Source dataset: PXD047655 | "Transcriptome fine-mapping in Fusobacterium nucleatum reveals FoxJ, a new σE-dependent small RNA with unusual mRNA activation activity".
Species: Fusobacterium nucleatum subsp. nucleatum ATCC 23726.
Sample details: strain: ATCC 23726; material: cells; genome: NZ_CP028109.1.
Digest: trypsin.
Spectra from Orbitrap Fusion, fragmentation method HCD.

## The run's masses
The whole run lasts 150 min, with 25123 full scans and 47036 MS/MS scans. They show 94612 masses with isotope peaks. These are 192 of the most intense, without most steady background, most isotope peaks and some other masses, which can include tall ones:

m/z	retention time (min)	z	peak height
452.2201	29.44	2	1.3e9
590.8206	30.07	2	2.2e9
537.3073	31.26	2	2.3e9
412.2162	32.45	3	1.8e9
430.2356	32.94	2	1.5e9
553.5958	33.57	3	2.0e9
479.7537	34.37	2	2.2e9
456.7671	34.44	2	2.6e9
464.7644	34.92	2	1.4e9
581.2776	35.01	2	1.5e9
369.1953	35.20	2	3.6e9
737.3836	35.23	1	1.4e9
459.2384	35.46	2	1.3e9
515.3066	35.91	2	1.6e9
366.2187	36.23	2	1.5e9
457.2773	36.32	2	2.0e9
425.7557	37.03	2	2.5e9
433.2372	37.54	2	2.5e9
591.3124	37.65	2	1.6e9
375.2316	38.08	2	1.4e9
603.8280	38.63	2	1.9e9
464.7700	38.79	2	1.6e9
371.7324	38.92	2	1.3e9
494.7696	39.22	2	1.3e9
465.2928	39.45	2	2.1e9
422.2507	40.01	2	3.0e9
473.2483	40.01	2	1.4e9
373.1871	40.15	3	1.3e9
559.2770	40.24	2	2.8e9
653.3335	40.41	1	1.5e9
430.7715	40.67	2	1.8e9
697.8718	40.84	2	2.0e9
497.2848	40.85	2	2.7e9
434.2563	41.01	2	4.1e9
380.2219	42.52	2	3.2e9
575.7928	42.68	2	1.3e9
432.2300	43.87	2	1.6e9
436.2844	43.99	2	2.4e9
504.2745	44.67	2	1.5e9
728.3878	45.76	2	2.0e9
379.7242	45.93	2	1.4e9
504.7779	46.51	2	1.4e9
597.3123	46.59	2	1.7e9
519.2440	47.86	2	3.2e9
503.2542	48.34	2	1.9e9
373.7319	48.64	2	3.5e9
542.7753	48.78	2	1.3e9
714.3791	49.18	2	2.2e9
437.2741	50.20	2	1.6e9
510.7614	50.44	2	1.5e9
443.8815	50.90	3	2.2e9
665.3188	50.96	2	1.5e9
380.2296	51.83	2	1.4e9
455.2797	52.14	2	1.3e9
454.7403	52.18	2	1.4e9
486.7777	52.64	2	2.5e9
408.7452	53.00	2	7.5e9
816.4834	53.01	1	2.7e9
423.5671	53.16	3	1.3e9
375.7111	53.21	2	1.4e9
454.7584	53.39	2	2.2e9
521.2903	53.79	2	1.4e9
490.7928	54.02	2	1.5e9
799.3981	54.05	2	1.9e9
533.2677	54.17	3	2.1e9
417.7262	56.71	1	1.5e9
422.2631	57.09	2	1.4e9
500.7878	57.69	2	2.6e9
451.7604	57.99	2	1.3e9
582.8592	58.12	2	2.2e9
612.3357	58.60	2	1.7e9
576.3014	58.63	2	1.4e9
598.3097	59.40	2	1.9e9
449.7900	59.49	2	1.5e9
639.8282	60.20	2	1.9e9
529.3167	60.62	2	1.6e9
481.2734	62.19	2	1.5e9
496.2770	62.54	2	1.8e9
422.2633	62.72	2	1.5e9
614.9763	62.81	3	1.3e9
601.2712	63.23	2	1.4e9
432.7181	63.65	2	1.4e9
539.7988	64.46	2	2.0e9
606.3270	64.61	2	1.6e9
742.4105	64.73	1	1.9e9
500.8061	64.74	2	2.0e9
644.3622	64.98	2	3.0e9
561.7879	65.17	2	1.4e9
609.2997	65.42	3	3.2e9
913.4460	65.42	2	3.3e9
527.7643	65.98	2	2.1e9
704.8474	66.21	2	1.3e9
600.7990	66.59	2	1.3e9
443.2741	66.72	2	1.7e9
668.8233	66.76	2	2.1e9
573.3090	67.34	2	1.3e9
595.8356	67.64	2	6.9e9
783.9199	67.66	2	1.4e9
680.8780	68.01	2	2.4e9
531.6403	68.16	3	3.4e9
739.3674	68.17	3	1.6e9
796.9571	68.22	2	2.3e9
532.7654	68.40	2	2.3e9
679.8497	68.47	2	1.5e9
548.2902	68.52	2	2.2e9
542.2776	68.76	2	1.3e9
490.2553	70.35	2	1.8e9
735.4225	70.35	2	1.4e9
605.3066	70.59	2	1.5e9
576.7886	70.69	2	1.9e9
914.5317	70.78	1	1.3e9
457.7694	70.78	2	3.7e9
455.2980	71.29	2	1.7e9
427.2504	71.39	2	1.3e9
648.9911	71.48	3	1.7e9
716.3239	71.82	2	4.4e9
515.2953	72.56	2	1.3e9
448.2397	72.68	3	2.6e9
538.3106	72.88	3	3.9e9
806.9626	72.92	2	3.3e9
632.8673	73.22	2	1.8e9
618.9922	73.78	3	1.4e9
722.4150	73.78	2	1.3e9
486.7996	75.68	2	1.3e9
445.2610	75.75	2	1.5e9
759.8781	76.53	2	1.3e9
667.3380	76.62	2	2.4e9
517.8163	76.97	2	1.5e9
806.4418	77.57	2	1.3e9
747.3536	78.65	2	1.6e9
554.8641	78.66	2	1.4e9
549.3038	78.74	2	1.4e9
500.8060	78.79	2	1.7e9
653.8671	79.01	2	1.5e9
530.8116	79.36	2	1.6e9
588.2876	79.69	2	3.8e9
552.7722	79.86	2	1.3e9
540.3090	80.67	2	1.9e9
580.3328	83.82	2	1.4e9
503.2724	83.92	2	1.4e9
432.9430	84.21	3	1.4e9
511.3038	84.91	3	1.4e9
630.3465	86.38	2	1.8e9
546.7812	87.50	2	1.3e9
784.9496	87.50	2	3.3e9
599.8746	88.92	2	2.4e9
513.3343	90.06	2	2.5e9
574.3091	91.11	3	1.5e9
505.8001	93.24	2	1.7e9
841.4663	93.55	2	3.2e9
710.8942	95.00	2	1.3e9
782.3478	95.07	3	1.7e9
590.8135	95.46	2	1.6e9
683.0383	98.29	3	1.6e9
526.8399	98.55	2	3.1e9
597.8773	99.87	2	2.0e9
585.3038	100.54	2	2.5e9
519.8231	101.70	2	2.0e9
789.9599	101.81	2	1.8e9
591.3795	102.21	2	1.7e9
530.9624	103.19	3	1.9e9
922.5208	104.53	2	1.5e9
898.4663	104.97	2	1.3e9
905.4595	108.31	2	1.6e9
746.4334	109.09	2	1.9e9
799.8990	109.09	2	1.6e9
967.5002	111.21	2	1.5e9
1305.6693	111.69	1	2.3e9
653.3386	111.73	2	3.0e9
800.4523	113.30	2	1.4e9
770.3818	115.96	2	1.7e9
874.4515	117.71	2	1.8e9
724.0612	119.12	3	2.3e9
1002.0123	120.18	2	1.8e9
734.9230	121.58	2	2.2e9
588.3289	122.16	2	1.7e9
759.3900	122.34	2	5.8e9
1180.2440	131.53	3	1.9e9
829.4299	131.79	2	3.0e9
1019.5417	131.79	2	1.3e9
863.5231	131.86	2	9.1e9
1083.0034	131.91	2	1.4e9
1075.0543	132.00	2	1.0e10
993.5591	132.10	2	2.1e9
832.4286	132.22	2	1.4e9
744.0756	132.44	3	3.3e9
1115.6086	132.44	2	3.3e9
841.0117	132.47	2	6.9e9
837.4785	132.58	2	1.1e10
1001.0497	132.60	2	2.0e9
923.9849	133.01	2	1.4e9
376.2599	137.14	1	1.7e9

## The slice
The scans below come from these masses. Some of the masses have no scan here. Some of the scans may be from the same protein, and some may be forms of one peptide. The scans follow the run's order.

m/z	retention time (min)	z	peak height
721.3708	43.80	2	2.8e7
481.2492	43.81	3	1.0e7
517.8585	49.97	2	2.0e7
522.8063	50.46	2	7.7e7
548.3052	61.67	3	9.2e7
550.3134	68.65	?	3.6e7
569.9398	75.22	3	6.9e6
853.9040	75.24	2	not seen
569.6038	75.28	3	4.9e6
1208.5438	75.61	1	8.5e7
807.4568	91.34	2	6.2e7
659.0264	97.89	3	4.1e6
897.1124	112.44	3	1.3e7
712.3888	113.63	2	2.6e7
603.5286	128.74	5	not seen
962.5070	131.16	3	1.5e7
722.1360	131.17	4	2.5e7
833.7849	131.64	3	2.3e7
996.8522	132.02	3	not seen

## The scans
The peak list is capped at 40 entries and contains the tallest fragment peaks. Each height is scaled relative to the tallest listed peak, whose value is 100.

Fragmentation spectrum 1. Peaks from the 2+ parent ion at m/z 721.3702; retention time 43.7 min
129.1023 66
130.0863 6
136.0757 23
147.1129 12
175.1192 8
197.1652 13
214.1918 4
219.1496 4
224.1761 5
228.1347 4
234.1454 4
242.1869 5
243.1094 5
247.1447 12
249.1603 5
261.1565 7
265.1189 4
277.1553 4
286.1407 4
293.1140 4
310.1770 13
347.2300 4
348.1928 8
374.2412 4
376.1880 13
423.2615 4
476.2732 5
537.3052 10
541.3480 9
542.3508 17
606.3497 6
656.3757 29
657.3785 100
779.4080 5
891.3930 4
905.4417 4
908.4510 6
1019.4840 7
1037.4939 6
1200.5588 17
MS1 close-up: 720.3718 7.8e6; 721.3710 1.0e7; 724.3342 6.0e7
Fragment matches:
* 129.1023 = y1-H2O
* 130.0863 = y1-NH3
* 136.0757 = Y immonium
* 147.1129 = y1
* 214.1918 = a2
* 224.1761 = b2-H2O
* 242.1869 = b2
* 310.1770 = y2
* 423.2615 = y3
* 537.3052 = y4
* 779.4080 = y6
* 905.4417 = b7
* 908.4510 = y7
* 1019.4840 = b8
* 1037.4939 = y8
* 1200.5588 = y9
Candidates: {"KIYEENQNLYK": 0.99}
Protein: peptidylprolyl isomerase (HMPREF0397_1431, D5RDZ6)

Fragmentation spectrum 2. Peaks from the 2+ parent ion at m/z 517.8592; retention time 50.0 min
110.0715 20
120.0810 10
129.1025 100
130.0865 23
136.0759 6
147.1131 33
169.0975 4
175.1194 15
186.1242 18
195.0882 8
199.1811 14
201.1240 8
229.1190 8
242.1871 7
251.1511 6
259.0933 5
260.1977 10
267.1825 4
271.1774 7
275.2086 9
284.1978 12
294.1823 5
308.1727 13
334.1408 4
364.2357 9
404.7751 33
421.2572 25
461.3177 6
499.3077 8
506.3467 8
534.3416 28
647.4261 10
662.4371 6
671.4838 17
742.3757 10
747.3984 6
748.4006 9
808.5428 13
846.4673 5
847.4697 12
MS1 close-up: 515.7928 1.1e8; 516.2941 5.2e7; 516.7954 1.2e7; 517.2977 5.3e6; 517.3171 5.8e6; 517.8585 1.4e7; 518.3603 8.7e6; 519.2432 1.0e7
Fragment matches:
* 110.0715 = H immonium
* 129.1025 = y1-H2O
* 130.0865 = y1-NH3
* 147.1131 = y1
* 195.0882 = int HG
* 199.1811 = a2
* 242.1871 = int LK
* 251.1511 = int LH
* 275.2086 = y2
* 284.1978 = int GIL
* 308.1727 = int LHG
* 364.2357 = b3
* 404.7751 = y7 2+
* 421.2572 = b4
* 461.3177 = y8 2+
* 506.3467 = a5
* 534.3416 = b5
* 647.4261 = b6
* 671.4838 = y6
* 808.5428 = y7
Candidates: {"ILHGILLKK": 0.99}
Protein: peptidylprolyl isomerase (HMPREF0397_1431, D5RDZ6)

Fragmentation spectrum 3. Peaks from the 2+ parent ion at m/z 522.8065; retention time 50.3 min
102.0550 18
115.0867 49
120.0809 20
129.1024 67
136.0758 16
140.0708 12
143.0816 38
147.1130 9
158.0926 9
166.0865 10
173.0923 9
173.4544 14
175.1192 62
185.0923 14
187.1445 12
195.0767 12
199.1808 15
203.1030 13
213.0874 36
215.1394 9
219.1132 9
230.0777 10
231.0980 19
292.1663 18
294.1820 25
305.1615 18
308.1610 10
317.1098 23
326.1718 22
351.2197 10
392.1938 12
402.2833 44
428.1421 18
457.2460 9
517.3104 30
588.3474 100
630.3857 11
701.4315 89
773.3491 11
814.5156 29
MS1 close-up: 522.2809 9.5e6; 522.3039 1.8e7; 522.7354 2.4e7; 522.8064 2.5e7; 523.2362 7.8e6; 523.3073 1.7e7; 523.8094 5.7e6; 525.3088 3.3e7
Fragment matches:
* 102.0550 = a1
* 158.0926 = y1-NH3
* 175.1192 = y1
* 187.1445 = int TI-CO
* 203.1030 = a2
* 213.0874 = b2-H2O
* 215.1394 = int TI
* 231.0980 = b2
* 326.1718 = b3-H2O
* 351.2197 = y6 2+
* 402.2833 = y3
* 517.3104 = y4
* 588.3474 = y5
* 701.4315 = y6
* 814.5156 = y7
Candidates: {"ETILADVKR": 0.99}
Protein: peptidylprolyl isomerase (HMPREF0397_1431, D5RDZ6)

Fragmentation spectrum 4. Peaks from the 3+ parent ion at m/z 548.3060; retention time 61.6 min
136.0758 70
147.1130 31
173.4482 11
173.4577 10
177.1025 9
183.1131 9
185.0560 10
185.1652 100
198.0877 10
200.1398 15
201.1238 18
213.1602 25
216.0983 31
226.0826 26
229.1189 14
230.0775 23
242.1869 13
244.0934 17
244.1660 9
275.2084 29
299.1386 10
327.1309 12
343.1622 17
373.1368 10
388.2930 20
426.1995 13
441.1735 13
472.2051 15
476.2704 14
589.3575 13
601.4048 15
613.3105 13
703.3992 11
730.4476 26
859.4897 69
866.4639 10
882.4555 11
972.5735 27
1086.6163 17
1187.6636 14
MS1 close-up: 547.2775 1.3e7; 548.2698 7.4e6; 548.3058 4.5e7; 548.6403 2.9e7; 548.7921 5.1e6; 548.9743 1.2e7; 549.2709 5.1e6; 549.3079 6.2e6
Fragment matches:
* 147.1130 = y1
* 185.1652 = a2
* 198.0877 = int NT-H2O
* 201.1238 = int VE-CO
* 213.1602 = b2
* 216.0983 = int NT
* 226.0826 = int EN-H2O
* 229.1189 = int VE
* 242.1869 = int LK
* 244.0934 = int EN
* 275.2084 = y2
* 343.1622 = int VEN
* 373.1368 = int EEN
* 388.2930 = y3
* 472.2051 = int EENV
* 601.4048 = y5
* 730.4476 = y6
* 859.4897 = y7
* 972.5735 = y8
* 1086.6163 = y9
* 1187.6636 = y10
Candidates: {"IVENTNIEENVLKK": 0.99}
Protein: peptidylprolyl isomerase (HMPREF0397_1431, D5RDZ6)

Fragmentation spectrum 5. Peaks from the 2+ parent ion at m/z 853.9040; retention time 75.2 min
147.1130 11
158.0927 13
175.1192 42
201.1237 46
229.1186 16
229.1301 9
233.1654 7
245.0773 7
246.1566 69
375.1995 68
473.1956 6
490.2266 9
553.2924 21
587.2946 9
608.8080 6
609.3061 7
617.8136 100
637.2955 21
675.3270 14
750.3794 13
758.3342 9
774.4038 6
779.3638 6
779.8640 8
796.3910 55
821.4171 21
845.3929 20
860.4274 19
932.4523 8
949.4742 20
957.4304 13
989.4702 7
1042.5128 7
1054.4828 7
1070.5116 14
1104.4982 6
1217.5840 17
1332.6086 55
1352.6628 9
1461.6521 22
Fragment matches:
* 158.0927 = y1-NH3
* 175.1192 = y1
* 201.1237 = a2
* 229.1186 = b2
* 229.1301 = y2-NH3
* 245.0773 = int ED
* 246.1566 = y2
* 375.1995 = y3
* 490.2266 = y4
* 553.2924 = y9 2+
* 608.8080 = y10-H2O 2+
* 609.3061 = y10-NH3 2+
* 617.8136 = y10 2+
* 637.2955 = y5
* 675.3270 = y11 2+
* 750.3794 = y6
* 758.3342 = b6
* 796.3910 = y13 2+
* 821.4171 = y7
* 845.3929 = p-NH3 2+
* 932.4523 = y8-NH3
* 949.4742 = y8
* 957.4304 = b8
* 1042.5128 = a9
* 1070.5116 = b9
* 1217.5840 = b10
* 1332.6086 = b11
* 1461.6521 = b12
Candidates: {"DIEDERQAIFDEAR": 0.99}
Protein: peptidylprolyl isomerase (HMPREF0397_1431, D5RDZ6)

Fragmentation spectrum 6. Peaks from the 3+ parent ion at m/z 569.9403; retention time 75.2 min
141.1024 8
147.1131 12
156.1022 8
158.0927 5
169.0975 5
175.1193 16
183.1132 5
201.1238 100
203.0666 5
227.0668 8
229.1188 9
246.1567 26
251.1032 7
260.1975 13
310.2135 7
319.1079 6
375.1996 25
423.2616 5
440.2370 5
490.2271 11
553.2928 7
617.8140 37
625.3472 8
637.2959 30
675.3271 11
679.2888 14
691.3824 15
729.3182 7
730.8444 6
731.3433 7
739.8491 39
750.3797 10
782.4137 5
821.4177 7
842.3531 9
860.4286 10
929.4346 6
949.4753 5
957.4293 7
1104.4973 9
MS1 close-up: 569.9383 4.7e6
Fragment matches:
* 158.0927 = y1-NH3
* 175.1193 = y1
* 201.1238 = a2
* 229.1188 = b2
* 246.1567 = y2
* 375.1996 = y3
* 490.2271 = y4
* 553.2928 = y9 2+
* 617.8140 = y10 2+
* 637.2959 = y5
* 675.3271 = y11 2+
* 730.8444 = y12-H2O 2+
* 731.3433 = y12-H2O 2+ iso1
* 739.8491 = y12 2+
* 750.3797 = y6
* 821.4177 = y7
* 929.4346 = a8
* 949.4753 = y8
* 957.4293 = b8
Candidates: {"DIEDERQAIFDEAR selected as M+1": 0.99}
Protein: peptidylprolyl isomerase (HMPREF0397_1431, D5RDZ6)

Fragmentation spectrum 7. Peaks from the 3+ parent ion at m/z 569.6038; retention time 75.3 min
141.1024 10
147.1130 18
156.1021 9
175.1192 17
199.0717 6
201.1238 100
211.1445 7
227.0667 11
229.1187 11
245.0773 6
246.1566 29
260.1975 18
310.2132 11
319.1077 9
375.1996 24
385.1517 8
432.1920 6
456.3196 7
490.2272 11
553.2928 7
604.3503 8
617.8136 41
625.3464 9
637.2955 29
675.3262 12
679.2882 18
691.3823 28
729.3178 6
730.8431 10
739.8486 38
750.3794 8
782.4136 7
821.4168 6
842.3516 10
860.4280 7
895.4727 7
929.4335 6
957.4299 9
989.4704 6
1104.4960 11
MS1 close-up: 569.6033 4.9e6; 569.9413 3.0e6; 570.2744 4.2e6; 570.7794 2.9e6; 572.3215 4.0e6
The same neutral mass as scan 5, in a different charge state and at about the same time. Shared peaks include scan 5's y3, y4, y5, y6, y7, y9 2+, y10 2+ and y11 2+.
Fragment matches:
* 175.1192 = y1
* 201.1238 = a2
* 227.0667 = int ED-H2O
* 229.1187 = b2
* 245.0773 = int ED
* 246.1566 = y2
* 375.1996 = y3
* 490.2272 = y4
* 553.2928 = y9 2+
* 617.8136 = y10 2+
* 637.2955 = y5
* 675.3262 = y11 2+
* 730.8431 = y12-H2O 2+
* 739.8486 = y12 2+
* 750.3794 = y6
* 821.4168 = y7
* 929.4335 = a8
* 957.4299 = b8
Candidates: {"DIEDERQAIFDEAR": 0.99}
Protein: peptidylprolyl isomerase (HMPREF0397_1431, D5RDZ6)

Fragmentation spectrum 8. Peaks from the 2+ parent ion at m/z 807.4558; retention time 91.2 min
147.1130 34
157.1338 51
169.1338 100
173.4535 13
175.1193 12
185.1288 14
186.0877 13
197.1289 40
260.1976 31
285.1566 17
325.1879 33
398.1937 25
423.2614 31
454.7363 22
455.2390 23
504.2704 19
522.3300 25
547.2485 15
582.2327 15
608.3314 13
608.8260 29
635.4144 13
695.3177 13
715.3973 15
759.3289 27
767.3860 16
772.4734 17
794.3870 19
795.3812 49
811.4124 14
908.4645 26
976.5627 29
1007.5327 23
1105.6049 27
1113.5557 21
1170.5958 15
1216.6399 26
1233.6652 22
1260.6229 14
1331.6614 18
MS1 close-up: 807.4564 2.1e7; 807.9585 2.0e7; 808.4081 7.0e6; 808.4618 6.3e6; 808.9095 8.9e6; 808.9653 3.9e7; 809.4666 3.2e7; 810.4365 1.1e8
Fragment matches:
* 147.1130 = y1
* 157.1338 = a2
* 185.1288 = b2
* 260.1976 = y2
* 325.1879 = int PVQ
* 423.2614 = y3
* 455.2390 = int GFHI
* 522.3300 = y4
* 608.3314 = y10-H2O 2+
* 608.8260 = y10-NH3 2+
* 635.4144 = y5
* 715.3973 = y12 2+
* 772.4734 = y6
* 976.5627 = y8
* 1105.6049 = y9
* 1216.6399 = y10-NH3
* 1233.6652 = y10
Candidates: {"AIPVQEGFHIVYLK": 0.99}
Protein: peptidylprolyl isomerase (HMPREF0397_1431, D5RDZ6)
Probably co-isolated: NAVAFGALLPDQEDR (2+, m/z 808.41): y1 175.1193, b2 186.0877, b3 285.1566, y4 547.2485, y6 759.3289, y10 1113.5557, y11 1260.6229, y12 1331.6614

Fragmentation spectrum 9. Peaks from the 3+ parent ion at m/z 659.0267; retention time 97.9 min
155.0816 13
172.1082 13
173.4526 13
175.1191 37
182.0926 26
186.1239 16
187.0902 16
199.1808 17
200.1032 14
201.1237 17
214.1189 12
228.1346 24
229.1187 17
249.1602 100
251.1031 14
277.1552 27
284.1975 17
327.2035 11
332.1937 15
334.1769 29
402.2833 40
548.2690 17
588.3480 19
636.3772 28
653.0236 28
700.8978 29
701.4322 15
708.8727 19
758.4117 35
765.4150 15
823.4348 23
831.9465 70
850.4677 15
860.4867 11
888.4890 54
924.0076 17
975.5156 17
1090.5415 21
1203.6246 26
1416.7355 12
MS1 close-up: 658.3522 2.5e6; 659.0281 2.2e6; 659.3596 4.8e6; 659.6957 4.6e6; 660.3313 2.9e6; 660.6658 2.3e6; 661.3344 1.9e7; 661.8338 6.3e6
Relative to scan 3, the neutral mass is about 930.46 Da heavier. Shared peaks include that scan's y1, y3, y5 and y6.
Fragment matches:
* 172.1082 = a2
* 175.1191 = y1
* 182.0926 = b2-H2O
* 200.1032 = b2
* 402.2833 = y3
* 588.3480 = y5
* 636.3772 = y11 2+
* 653.0236 = p-H2O 3+
* 700.8978 = y12 2+
* 701.4322 = y6
* 758.4117 = y13 2+
* 823.4348 = y14-NH3 2+
* 831.9465 = y14 2+
* 888.4890 = y15 2+
* 924.0076 = y16 2+
Candidates: {"QAIFDEARETILADVKR": 0.99}
Protein: peptidylprolyl isomerase (HMPREF0397_1431, D5RDZ6)

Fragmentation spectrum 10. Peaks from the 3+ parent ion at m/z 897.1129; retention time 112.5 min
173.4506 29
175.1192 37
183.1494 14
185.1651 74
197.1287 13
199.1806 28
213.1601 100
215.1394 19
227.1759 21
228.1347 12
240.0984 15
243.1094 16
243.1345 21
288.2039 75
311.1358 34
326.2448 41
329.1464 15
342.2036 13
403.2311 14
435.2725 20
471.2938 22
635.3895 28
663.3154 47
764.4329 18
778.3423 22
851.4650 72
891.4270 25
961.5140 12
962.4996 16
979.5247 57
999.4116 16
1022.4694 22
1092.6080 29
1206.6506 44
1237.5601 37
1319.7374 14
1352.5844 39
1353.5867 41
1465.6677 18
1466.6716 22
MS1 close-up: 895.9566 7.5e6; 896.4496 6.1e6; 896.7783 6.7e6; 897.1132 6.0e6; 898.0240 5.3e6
Fragment matches:
* 175.1192 = y1
* 215.1394 = int EI-CO
* 228.1347 = int LN
* 243.1345 = int EI
* 288.2039 = y2
* 311.1358 = b3-H2O
* 329.1464 = b3
* 435.2725 = y3
* 635.3895 = y5
* 764.4329 = y6
* 851.4650 = y7
* 961.5140 = y8-H2O
* 962.4996 = y8-NH3
* 979.5247 = y8
* 999.4116 = b8
* 1092.6080 = y9
* 1206.6506 = y10
* 1319.7374 = y11
Candidates: {"EAQYTNYEIEQLNLQSESLFIR selected as M+1": 0.98}
Protein: peptidylprolyl isomerase (HMPREF0397_1431, D5RDZ6)

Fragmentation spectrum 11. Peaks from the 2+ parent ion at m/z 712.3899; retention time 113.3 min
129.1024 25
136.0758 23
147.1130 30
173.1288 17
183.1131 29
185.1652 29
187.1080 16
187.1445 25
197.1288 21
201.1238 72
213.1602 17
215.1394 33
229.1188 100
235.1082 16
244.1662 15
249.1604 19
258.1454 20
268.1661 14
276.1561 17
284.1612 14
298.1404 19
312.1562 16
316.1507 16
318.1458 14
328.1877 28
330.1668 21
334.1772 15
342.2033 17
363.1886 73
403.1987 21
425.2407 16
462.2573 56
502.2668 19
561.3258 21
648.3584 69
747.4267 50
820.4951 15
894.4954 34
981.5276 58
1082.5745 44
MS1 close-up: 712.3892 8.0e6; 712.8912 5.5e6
Fragment matches:
* 129.1024 = y1-H2O
* 147.1130 = y1
* 187.1080 = int VS
* 187.1445 = int LT-CO
* 197.1288 = int LT-H2O
* 201.1238 = a2
* 215.1394 = int LT
* 229.1188 = b2
* 235.1082 = int SF
* 258.1454 = y2-H2O
* 276.1561 = y2
* 298.1404 = int VSE-H2O
* 312.1562 = int DLT-H2O
* 316.1507 = int VSE
* 330.1668 = int DLT
* 334.1772 = int SFV
* 342.2033 = b3
* 363.1886 = y3
* 425.2407 = b4-H2O
* 462.2573 = y4
* 561.3258 = y5
* 648.3584 = y6
* 747.4267 = y7
* 894.4954 = y8
* 981.5276 = y9
* 1082.5745 = y10
Candidates: {"LDLTSFVSVVSEK": 0.99}
Protein: Transport energizing protein, ExbD/TolR family (HMPREF0397_1029, D5RCU4)

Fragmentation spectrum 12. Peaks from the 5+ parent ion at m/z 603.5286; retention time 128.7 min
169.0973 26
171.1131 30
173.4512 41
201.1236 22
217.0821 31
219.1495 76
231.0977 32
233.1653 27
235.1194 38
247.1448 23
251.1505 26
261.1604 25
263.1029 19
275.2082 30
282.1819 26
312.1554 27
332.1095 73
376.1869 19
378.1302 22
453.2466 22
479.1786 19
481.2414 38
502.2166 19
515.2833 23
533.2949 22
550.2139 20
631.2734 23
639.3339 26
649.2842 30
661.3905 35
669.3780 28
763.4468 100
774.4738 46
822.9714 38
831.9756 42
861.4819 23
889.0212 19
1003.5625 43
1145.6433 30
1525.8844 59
Fragment matches:
* 169.0973 = int PA
* 171.1131 = b2
* 201.1236 = int VT
* 217.0821 = int TD
* 219.1495 = int FV-CO
* 231.0977 = int TE
* 233.1653 = int FL-CO
* 235.1194 = int HP
* 247.1448 = int FV
* 251.1505 = int IH
* 261.1604 = int FL
* 263.1029 = int DF
* 275.2082 = y2
* 282.1819 = int PAL
* 332.1095 = int TDD
* 376.1869 = int DFL
* 378.1302 = int DDF
* 479.1786 = int TDDF
* 481.2414 = int TEIH
* 502.2166 = b5
* 515.2833 = y4-H2O
* 533.2949 = y4
* 631.2734 = b6-H2O
* 639.3339 = int PALVEE
* 649.2842 = b6
* 661.3905 = y5
* 669.3780 = y17 3+
* 763.4468 = y13 2+
* 774.4738 = y6
* 822.9714 = y14-H2O 2+
* 831.9756 = y14 2+
* 1003.5625 = y17 2+
* 1145.6433 = y9
* 1525.8844 = y13
Candidates: {"AVTDDFLFVTEIHPALVEEILKEEKK": 0.90}
Protein: peptidylprolyl isomerase (HMPREF0397_1431, D5RDZ6)

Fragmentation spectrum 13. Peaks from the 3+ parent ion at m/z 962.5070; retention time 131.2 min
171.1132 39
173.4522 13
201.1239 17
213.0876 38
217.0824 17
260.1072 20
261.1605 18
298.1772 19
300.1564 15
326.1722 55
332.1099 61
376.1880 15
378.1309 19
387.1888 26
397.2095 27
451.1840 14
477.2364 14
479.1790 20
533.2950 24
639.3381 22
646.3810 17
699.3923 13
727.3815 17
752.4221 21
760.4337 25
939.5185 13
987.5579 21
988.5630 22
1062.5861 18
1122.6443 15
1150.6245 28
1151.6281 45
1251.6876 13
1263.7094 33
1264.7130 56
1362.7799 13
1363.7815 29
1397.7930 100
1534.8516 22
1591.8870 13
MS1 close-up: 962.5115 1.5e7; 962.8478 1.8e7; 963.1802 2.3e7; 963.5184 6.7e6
Compared with scan 12, the neutral mass is about 128.11 Da lighter. Recurring here: that scan's b2. Moved by the same mass, divided by the ion's charge: that scan's y5 to 533.2950 (y4 here), y6 to 646.3810 (y5 here), y13 to 1397.7930 (y12 here), y17 2+ to 939.5185 (y16 2+ here).
Fragment matches:
* 171.1132 = b2
* 332.1099 = int TDD
* 376.1880 = int DFL
* 378.1309 = int DDF
* 387.1888 = b4
* 477.2364 = int FVTE
* 479.1790 = int TDDF
* 533.2950 = y4
* 639.3381 = int PALVEE
* 646.3810 = y5
* 939.5185 = y16 2+
* 1062.5861 = y18 2+
* 1397.7930 = y12
* 1534.8516 = y13
Candidates: {"AVTDDFLFVTEIHPALVEEILKEEK": 0.90}
Protein: peptidylprolyl isomerase (HMPREF0397_1431, D5RDZ6)
Probably co-isolated: MQADLVLYNIGQLVTSR (2+, m/z 961.02): b2 260.1072, y7 760.4337, y9 987.5579, y10 1150.6245, y11 1263.7094, y12 1362.7799

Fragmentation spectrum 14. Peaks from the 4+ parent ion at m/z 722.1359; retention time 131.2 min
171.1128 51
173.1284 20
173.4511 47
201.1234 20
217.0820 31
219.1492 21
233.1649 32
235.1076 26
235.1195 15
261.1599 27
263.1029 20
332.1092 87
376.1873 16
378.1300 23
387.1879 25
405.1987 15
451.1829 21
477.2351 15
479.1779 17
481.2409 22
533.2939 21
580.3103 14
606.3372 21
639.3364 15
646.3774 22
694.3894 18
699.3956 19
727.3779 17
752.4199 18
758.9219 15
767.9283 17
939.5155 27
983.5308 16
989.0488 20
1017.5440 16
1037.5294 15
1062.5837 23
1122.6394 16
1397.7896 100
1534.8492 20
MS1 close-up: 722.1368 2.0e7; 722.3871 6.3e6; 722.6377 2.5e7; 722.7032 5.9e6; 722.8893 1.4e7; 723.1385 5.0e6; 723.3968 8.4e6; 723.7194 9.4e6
The same neutral mass as scan 13, at another charge and at about the same time. Shared peaks include scan 13's b2, b4, y4, y5, y12, y13, y16 2+ and y18 2+.
Fragment matches:
* 171.1128 = b2
* 173.1284 = int VT-CO
* 201.1234 = int VT
* 217.0820 = int TD
* 233.1649 = int FL-CO
* 235.1076 = int DF-CO
* 235.1195 = int HP
* 261.1599 = int FL
* 263.1029 = int DF
* 332.1092 = int TDD
* 376.1873 = int DFL
* 378.1300 = int DDF
* 387.1879 = b4
* 405.1987 = y3
* 477.2351 = int FVTE
* 479.1779 = int TDDF
* 481.2409 = int TEIH
* 533.2939 = y4
* 639.3364 = int PALVEE
* 646.3774 = y5
* 699.3956 = y12 2+
* 758.9219 = y13-H2O 2+
* 767.9283 = y13 2+
* 939.5155 = y16 2+
* 989.0488 = y17 2+
* 1017.5440 = y8
* 1062.5837 = y18 2+
* 1397.7896 = y12
* 1534.8492 = y13
Candidates: {"AVTDDFLFVTEIHPALVEEILKEEK": 0.90}
Protein: peptidylprolyl isomerase (HMPREF0397_1431, D5RDZ6)

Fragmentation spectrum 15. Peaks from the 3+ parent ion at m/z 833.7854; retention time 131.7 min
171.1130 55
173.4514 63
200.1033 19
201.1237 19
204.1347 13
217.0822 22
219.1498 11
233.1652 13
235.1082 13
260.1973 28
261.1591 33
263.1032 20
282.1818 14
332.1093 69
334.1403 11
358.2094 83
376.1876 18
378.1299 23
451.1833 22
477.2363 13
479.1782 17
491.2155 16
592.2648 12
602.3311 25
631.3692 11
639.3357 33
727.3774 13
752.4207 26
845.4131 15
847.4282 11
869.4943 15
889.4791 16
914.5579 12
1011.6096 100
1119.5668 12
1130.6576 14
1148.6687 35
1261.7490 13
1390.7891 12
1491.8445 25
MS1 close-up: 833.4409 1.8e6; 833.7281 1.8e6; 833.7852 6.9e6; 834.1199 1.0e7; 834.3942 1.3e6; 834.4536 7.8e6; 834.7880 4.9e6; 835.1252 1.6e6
Compared with scan 13, the neutral mass is about 386.16 Da lighter. Shared peaks include scan 13's b2. Moved by the same mass, divided by the ion's charge: that scan's y12 to 1011.6096 (y9 here), y13 to 1148.6687 (y10 here), y18 2+ to 869.4943 (y15 2+ here).
Fragment matches:
* 171.1130 = b2
* 260.1973 = y2
* 282.1818 = int PAL
* 332.1093 = int TDD
* 376.1876 = int DFL
* 378.1299 = int DDF
* 477.2363 = int FVTE
* 479.1782 = int TDDF
* 491.2155 = int DDFL
* 631.3692 = y5
* 639.3357 = int PALVEE
* 869.4943 = y15 2+
* 914.5579 = y8
* 1011.6096 = y9
* 1130.6576 = y10-H2O
* 1148.6687 = y10
* 1261.7490 = y11
* 1390.7891 = y12
* 1491.8445 = y13
Candidates: {"AVTDDFLFVTEIHPALVEEILK": 0.90}
Protein: peptidylprolyl isomerase (HMPREF0397_1431, D5RDZ6)

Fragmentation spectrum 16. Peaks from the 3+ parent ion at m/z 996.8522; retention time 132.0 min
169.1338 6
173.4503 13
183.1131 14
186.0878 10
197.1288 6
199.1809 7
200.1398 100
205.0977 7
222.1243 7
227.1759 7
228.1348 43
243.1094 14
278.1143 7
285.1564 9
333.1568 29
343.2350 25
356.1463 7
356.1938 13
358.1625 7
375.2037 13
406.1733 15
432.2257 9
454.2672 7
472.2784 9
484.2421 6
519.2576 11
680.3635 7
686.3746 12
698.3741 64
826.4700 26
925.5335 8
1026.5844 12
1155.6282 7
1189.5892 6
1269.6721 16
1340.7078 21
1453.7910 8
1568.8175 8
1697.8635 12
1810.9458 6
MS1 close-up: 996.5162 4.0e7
Fragment matches:
* 169.1338 = int PV-CO
* 186.0878 = int GQ
* 197.1288 = int PV
* 199.1809 = int LI-CO
* 200.1398 = a2
* 205.0977 = int FG
* 227.1759 = int LI
* 228.1348 = b2
* 243.1094 = int NQ
* 278.1143 = int YN
* 285.1564 = int GQV
* 333.1568 = int FGQ
* 343.2350 = y3
* 356.1463 = int PEE
* 356.1938 = int NQL
* 358.1625 = int IED
* 375.2037 = b3
* 406.1733 = int YNQ
* 432.2257 = b4
* 454.2672 = y4-H2O
* 472.2784 = y4
* 484.2421 = int KPEE
* 519.2576 = int YNQL
* 680.3635 = y6-H2O
* 698.3741 = y6
* 826.4700 = y7
* 925.5335 = y8
* 1026.5844 = y9
* 1155.6282 = y10
* 1269.6721 = y11
* 1340.7078 = y12
* 1453.7910 = y13
* 1568.8175 = y14
* 1697.8635 = y15
* 1810.9458 = y16
Candidates: {"NIFGQVYNQLIEDIANETVKPEEPVK selected as M+1": 0.95}
Protein: peptidylprolyl isomerase (HMPREF0397_1431, D5RDZ6)

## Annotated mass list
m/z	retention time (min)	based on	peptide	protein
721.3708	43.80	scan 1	KIYEENQNLYK	peptidylprolyl isomerase (D5RDZ6)
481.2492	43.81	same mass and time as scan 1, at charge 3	KIYEENQNLYK	peptidylprolyl isomerase (D5RDZ6)
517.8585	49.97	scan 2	ILHGILLKK	peptidylprolyl isomerase (D5RDZ6)
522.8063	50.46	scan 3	ETILADVKR	peptidylprolyl isomerase (D5RDZ6)
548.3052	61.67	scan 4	IVENTNIEENVLKK	peptidylprolyl isomerase (D5RDZ6)
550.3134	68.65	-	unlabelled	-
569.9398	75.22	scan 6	DIEDERQAIFDEAR selected as M+1	peptidylprolyl isomerase (D5RDZ6)
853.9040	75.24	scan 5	DIEDERQAIFDEAR	peptidylprolyl isomerase (D5RDZ6)
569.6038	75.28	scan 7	DIEDERQAIFDEAR	peptidylprolyl isomerase (D5RDZ6)
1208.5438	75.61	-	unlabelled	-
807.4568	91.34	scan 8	AIPVQEGFHIVYLK	peptidylprolyl isomerase (D5RDZ6)
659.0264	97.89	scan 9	QAIFDEARETILADVKR	peptidylprolyl isomerase (D5RDZ6)
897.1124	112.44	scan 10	EAQYTNYEIEQLNLQSESLFIR selected as M+1	peptidylprolyl isomerase (D5RDZ6)
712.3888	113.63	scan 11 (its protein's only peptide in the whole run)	LDLTSFVSVVSEK	Transport energizing protein, ExbD/TolR family (D5RCU4) (rests on one peptide)
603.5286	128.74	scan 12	AVTDDFLFVTEIHPALVEEILKEEKK	peptidylprolyl isomerase (D5RDZ6)
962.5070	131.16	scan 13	AVTDDFLFVTEIHPALVEEILKEEK	peptidylprolyl isomerase (D5RDZ6)
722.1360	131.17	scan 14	AVTDDFLFVTEIHPALVEEILKEEK	peptidylprolyl isomerase (D5RDZ6)
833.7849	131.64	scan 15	AVTDDFLFVTEIHPALVEEILK	peptidylprolyl isomerase (D5RDZ6)
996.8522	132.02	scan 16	NIFGQVYNQLIEDIANETVKPEEPVK selected as M+1	peptidylprolyl isomerase (D5RDZ6)

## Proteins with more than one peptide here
- Scans 1, 2, 3, 4, 5, 6, 7, 8, 9, 10, 12, 13, 14, 15 and 16: 12 peptides of peptidylprolyl isomerase (HMPREF0397_1431, D5RDZ6). These scans cover residues 6-14, 17-38, 48-71, 117-142 and 149-211 of its 227 residues.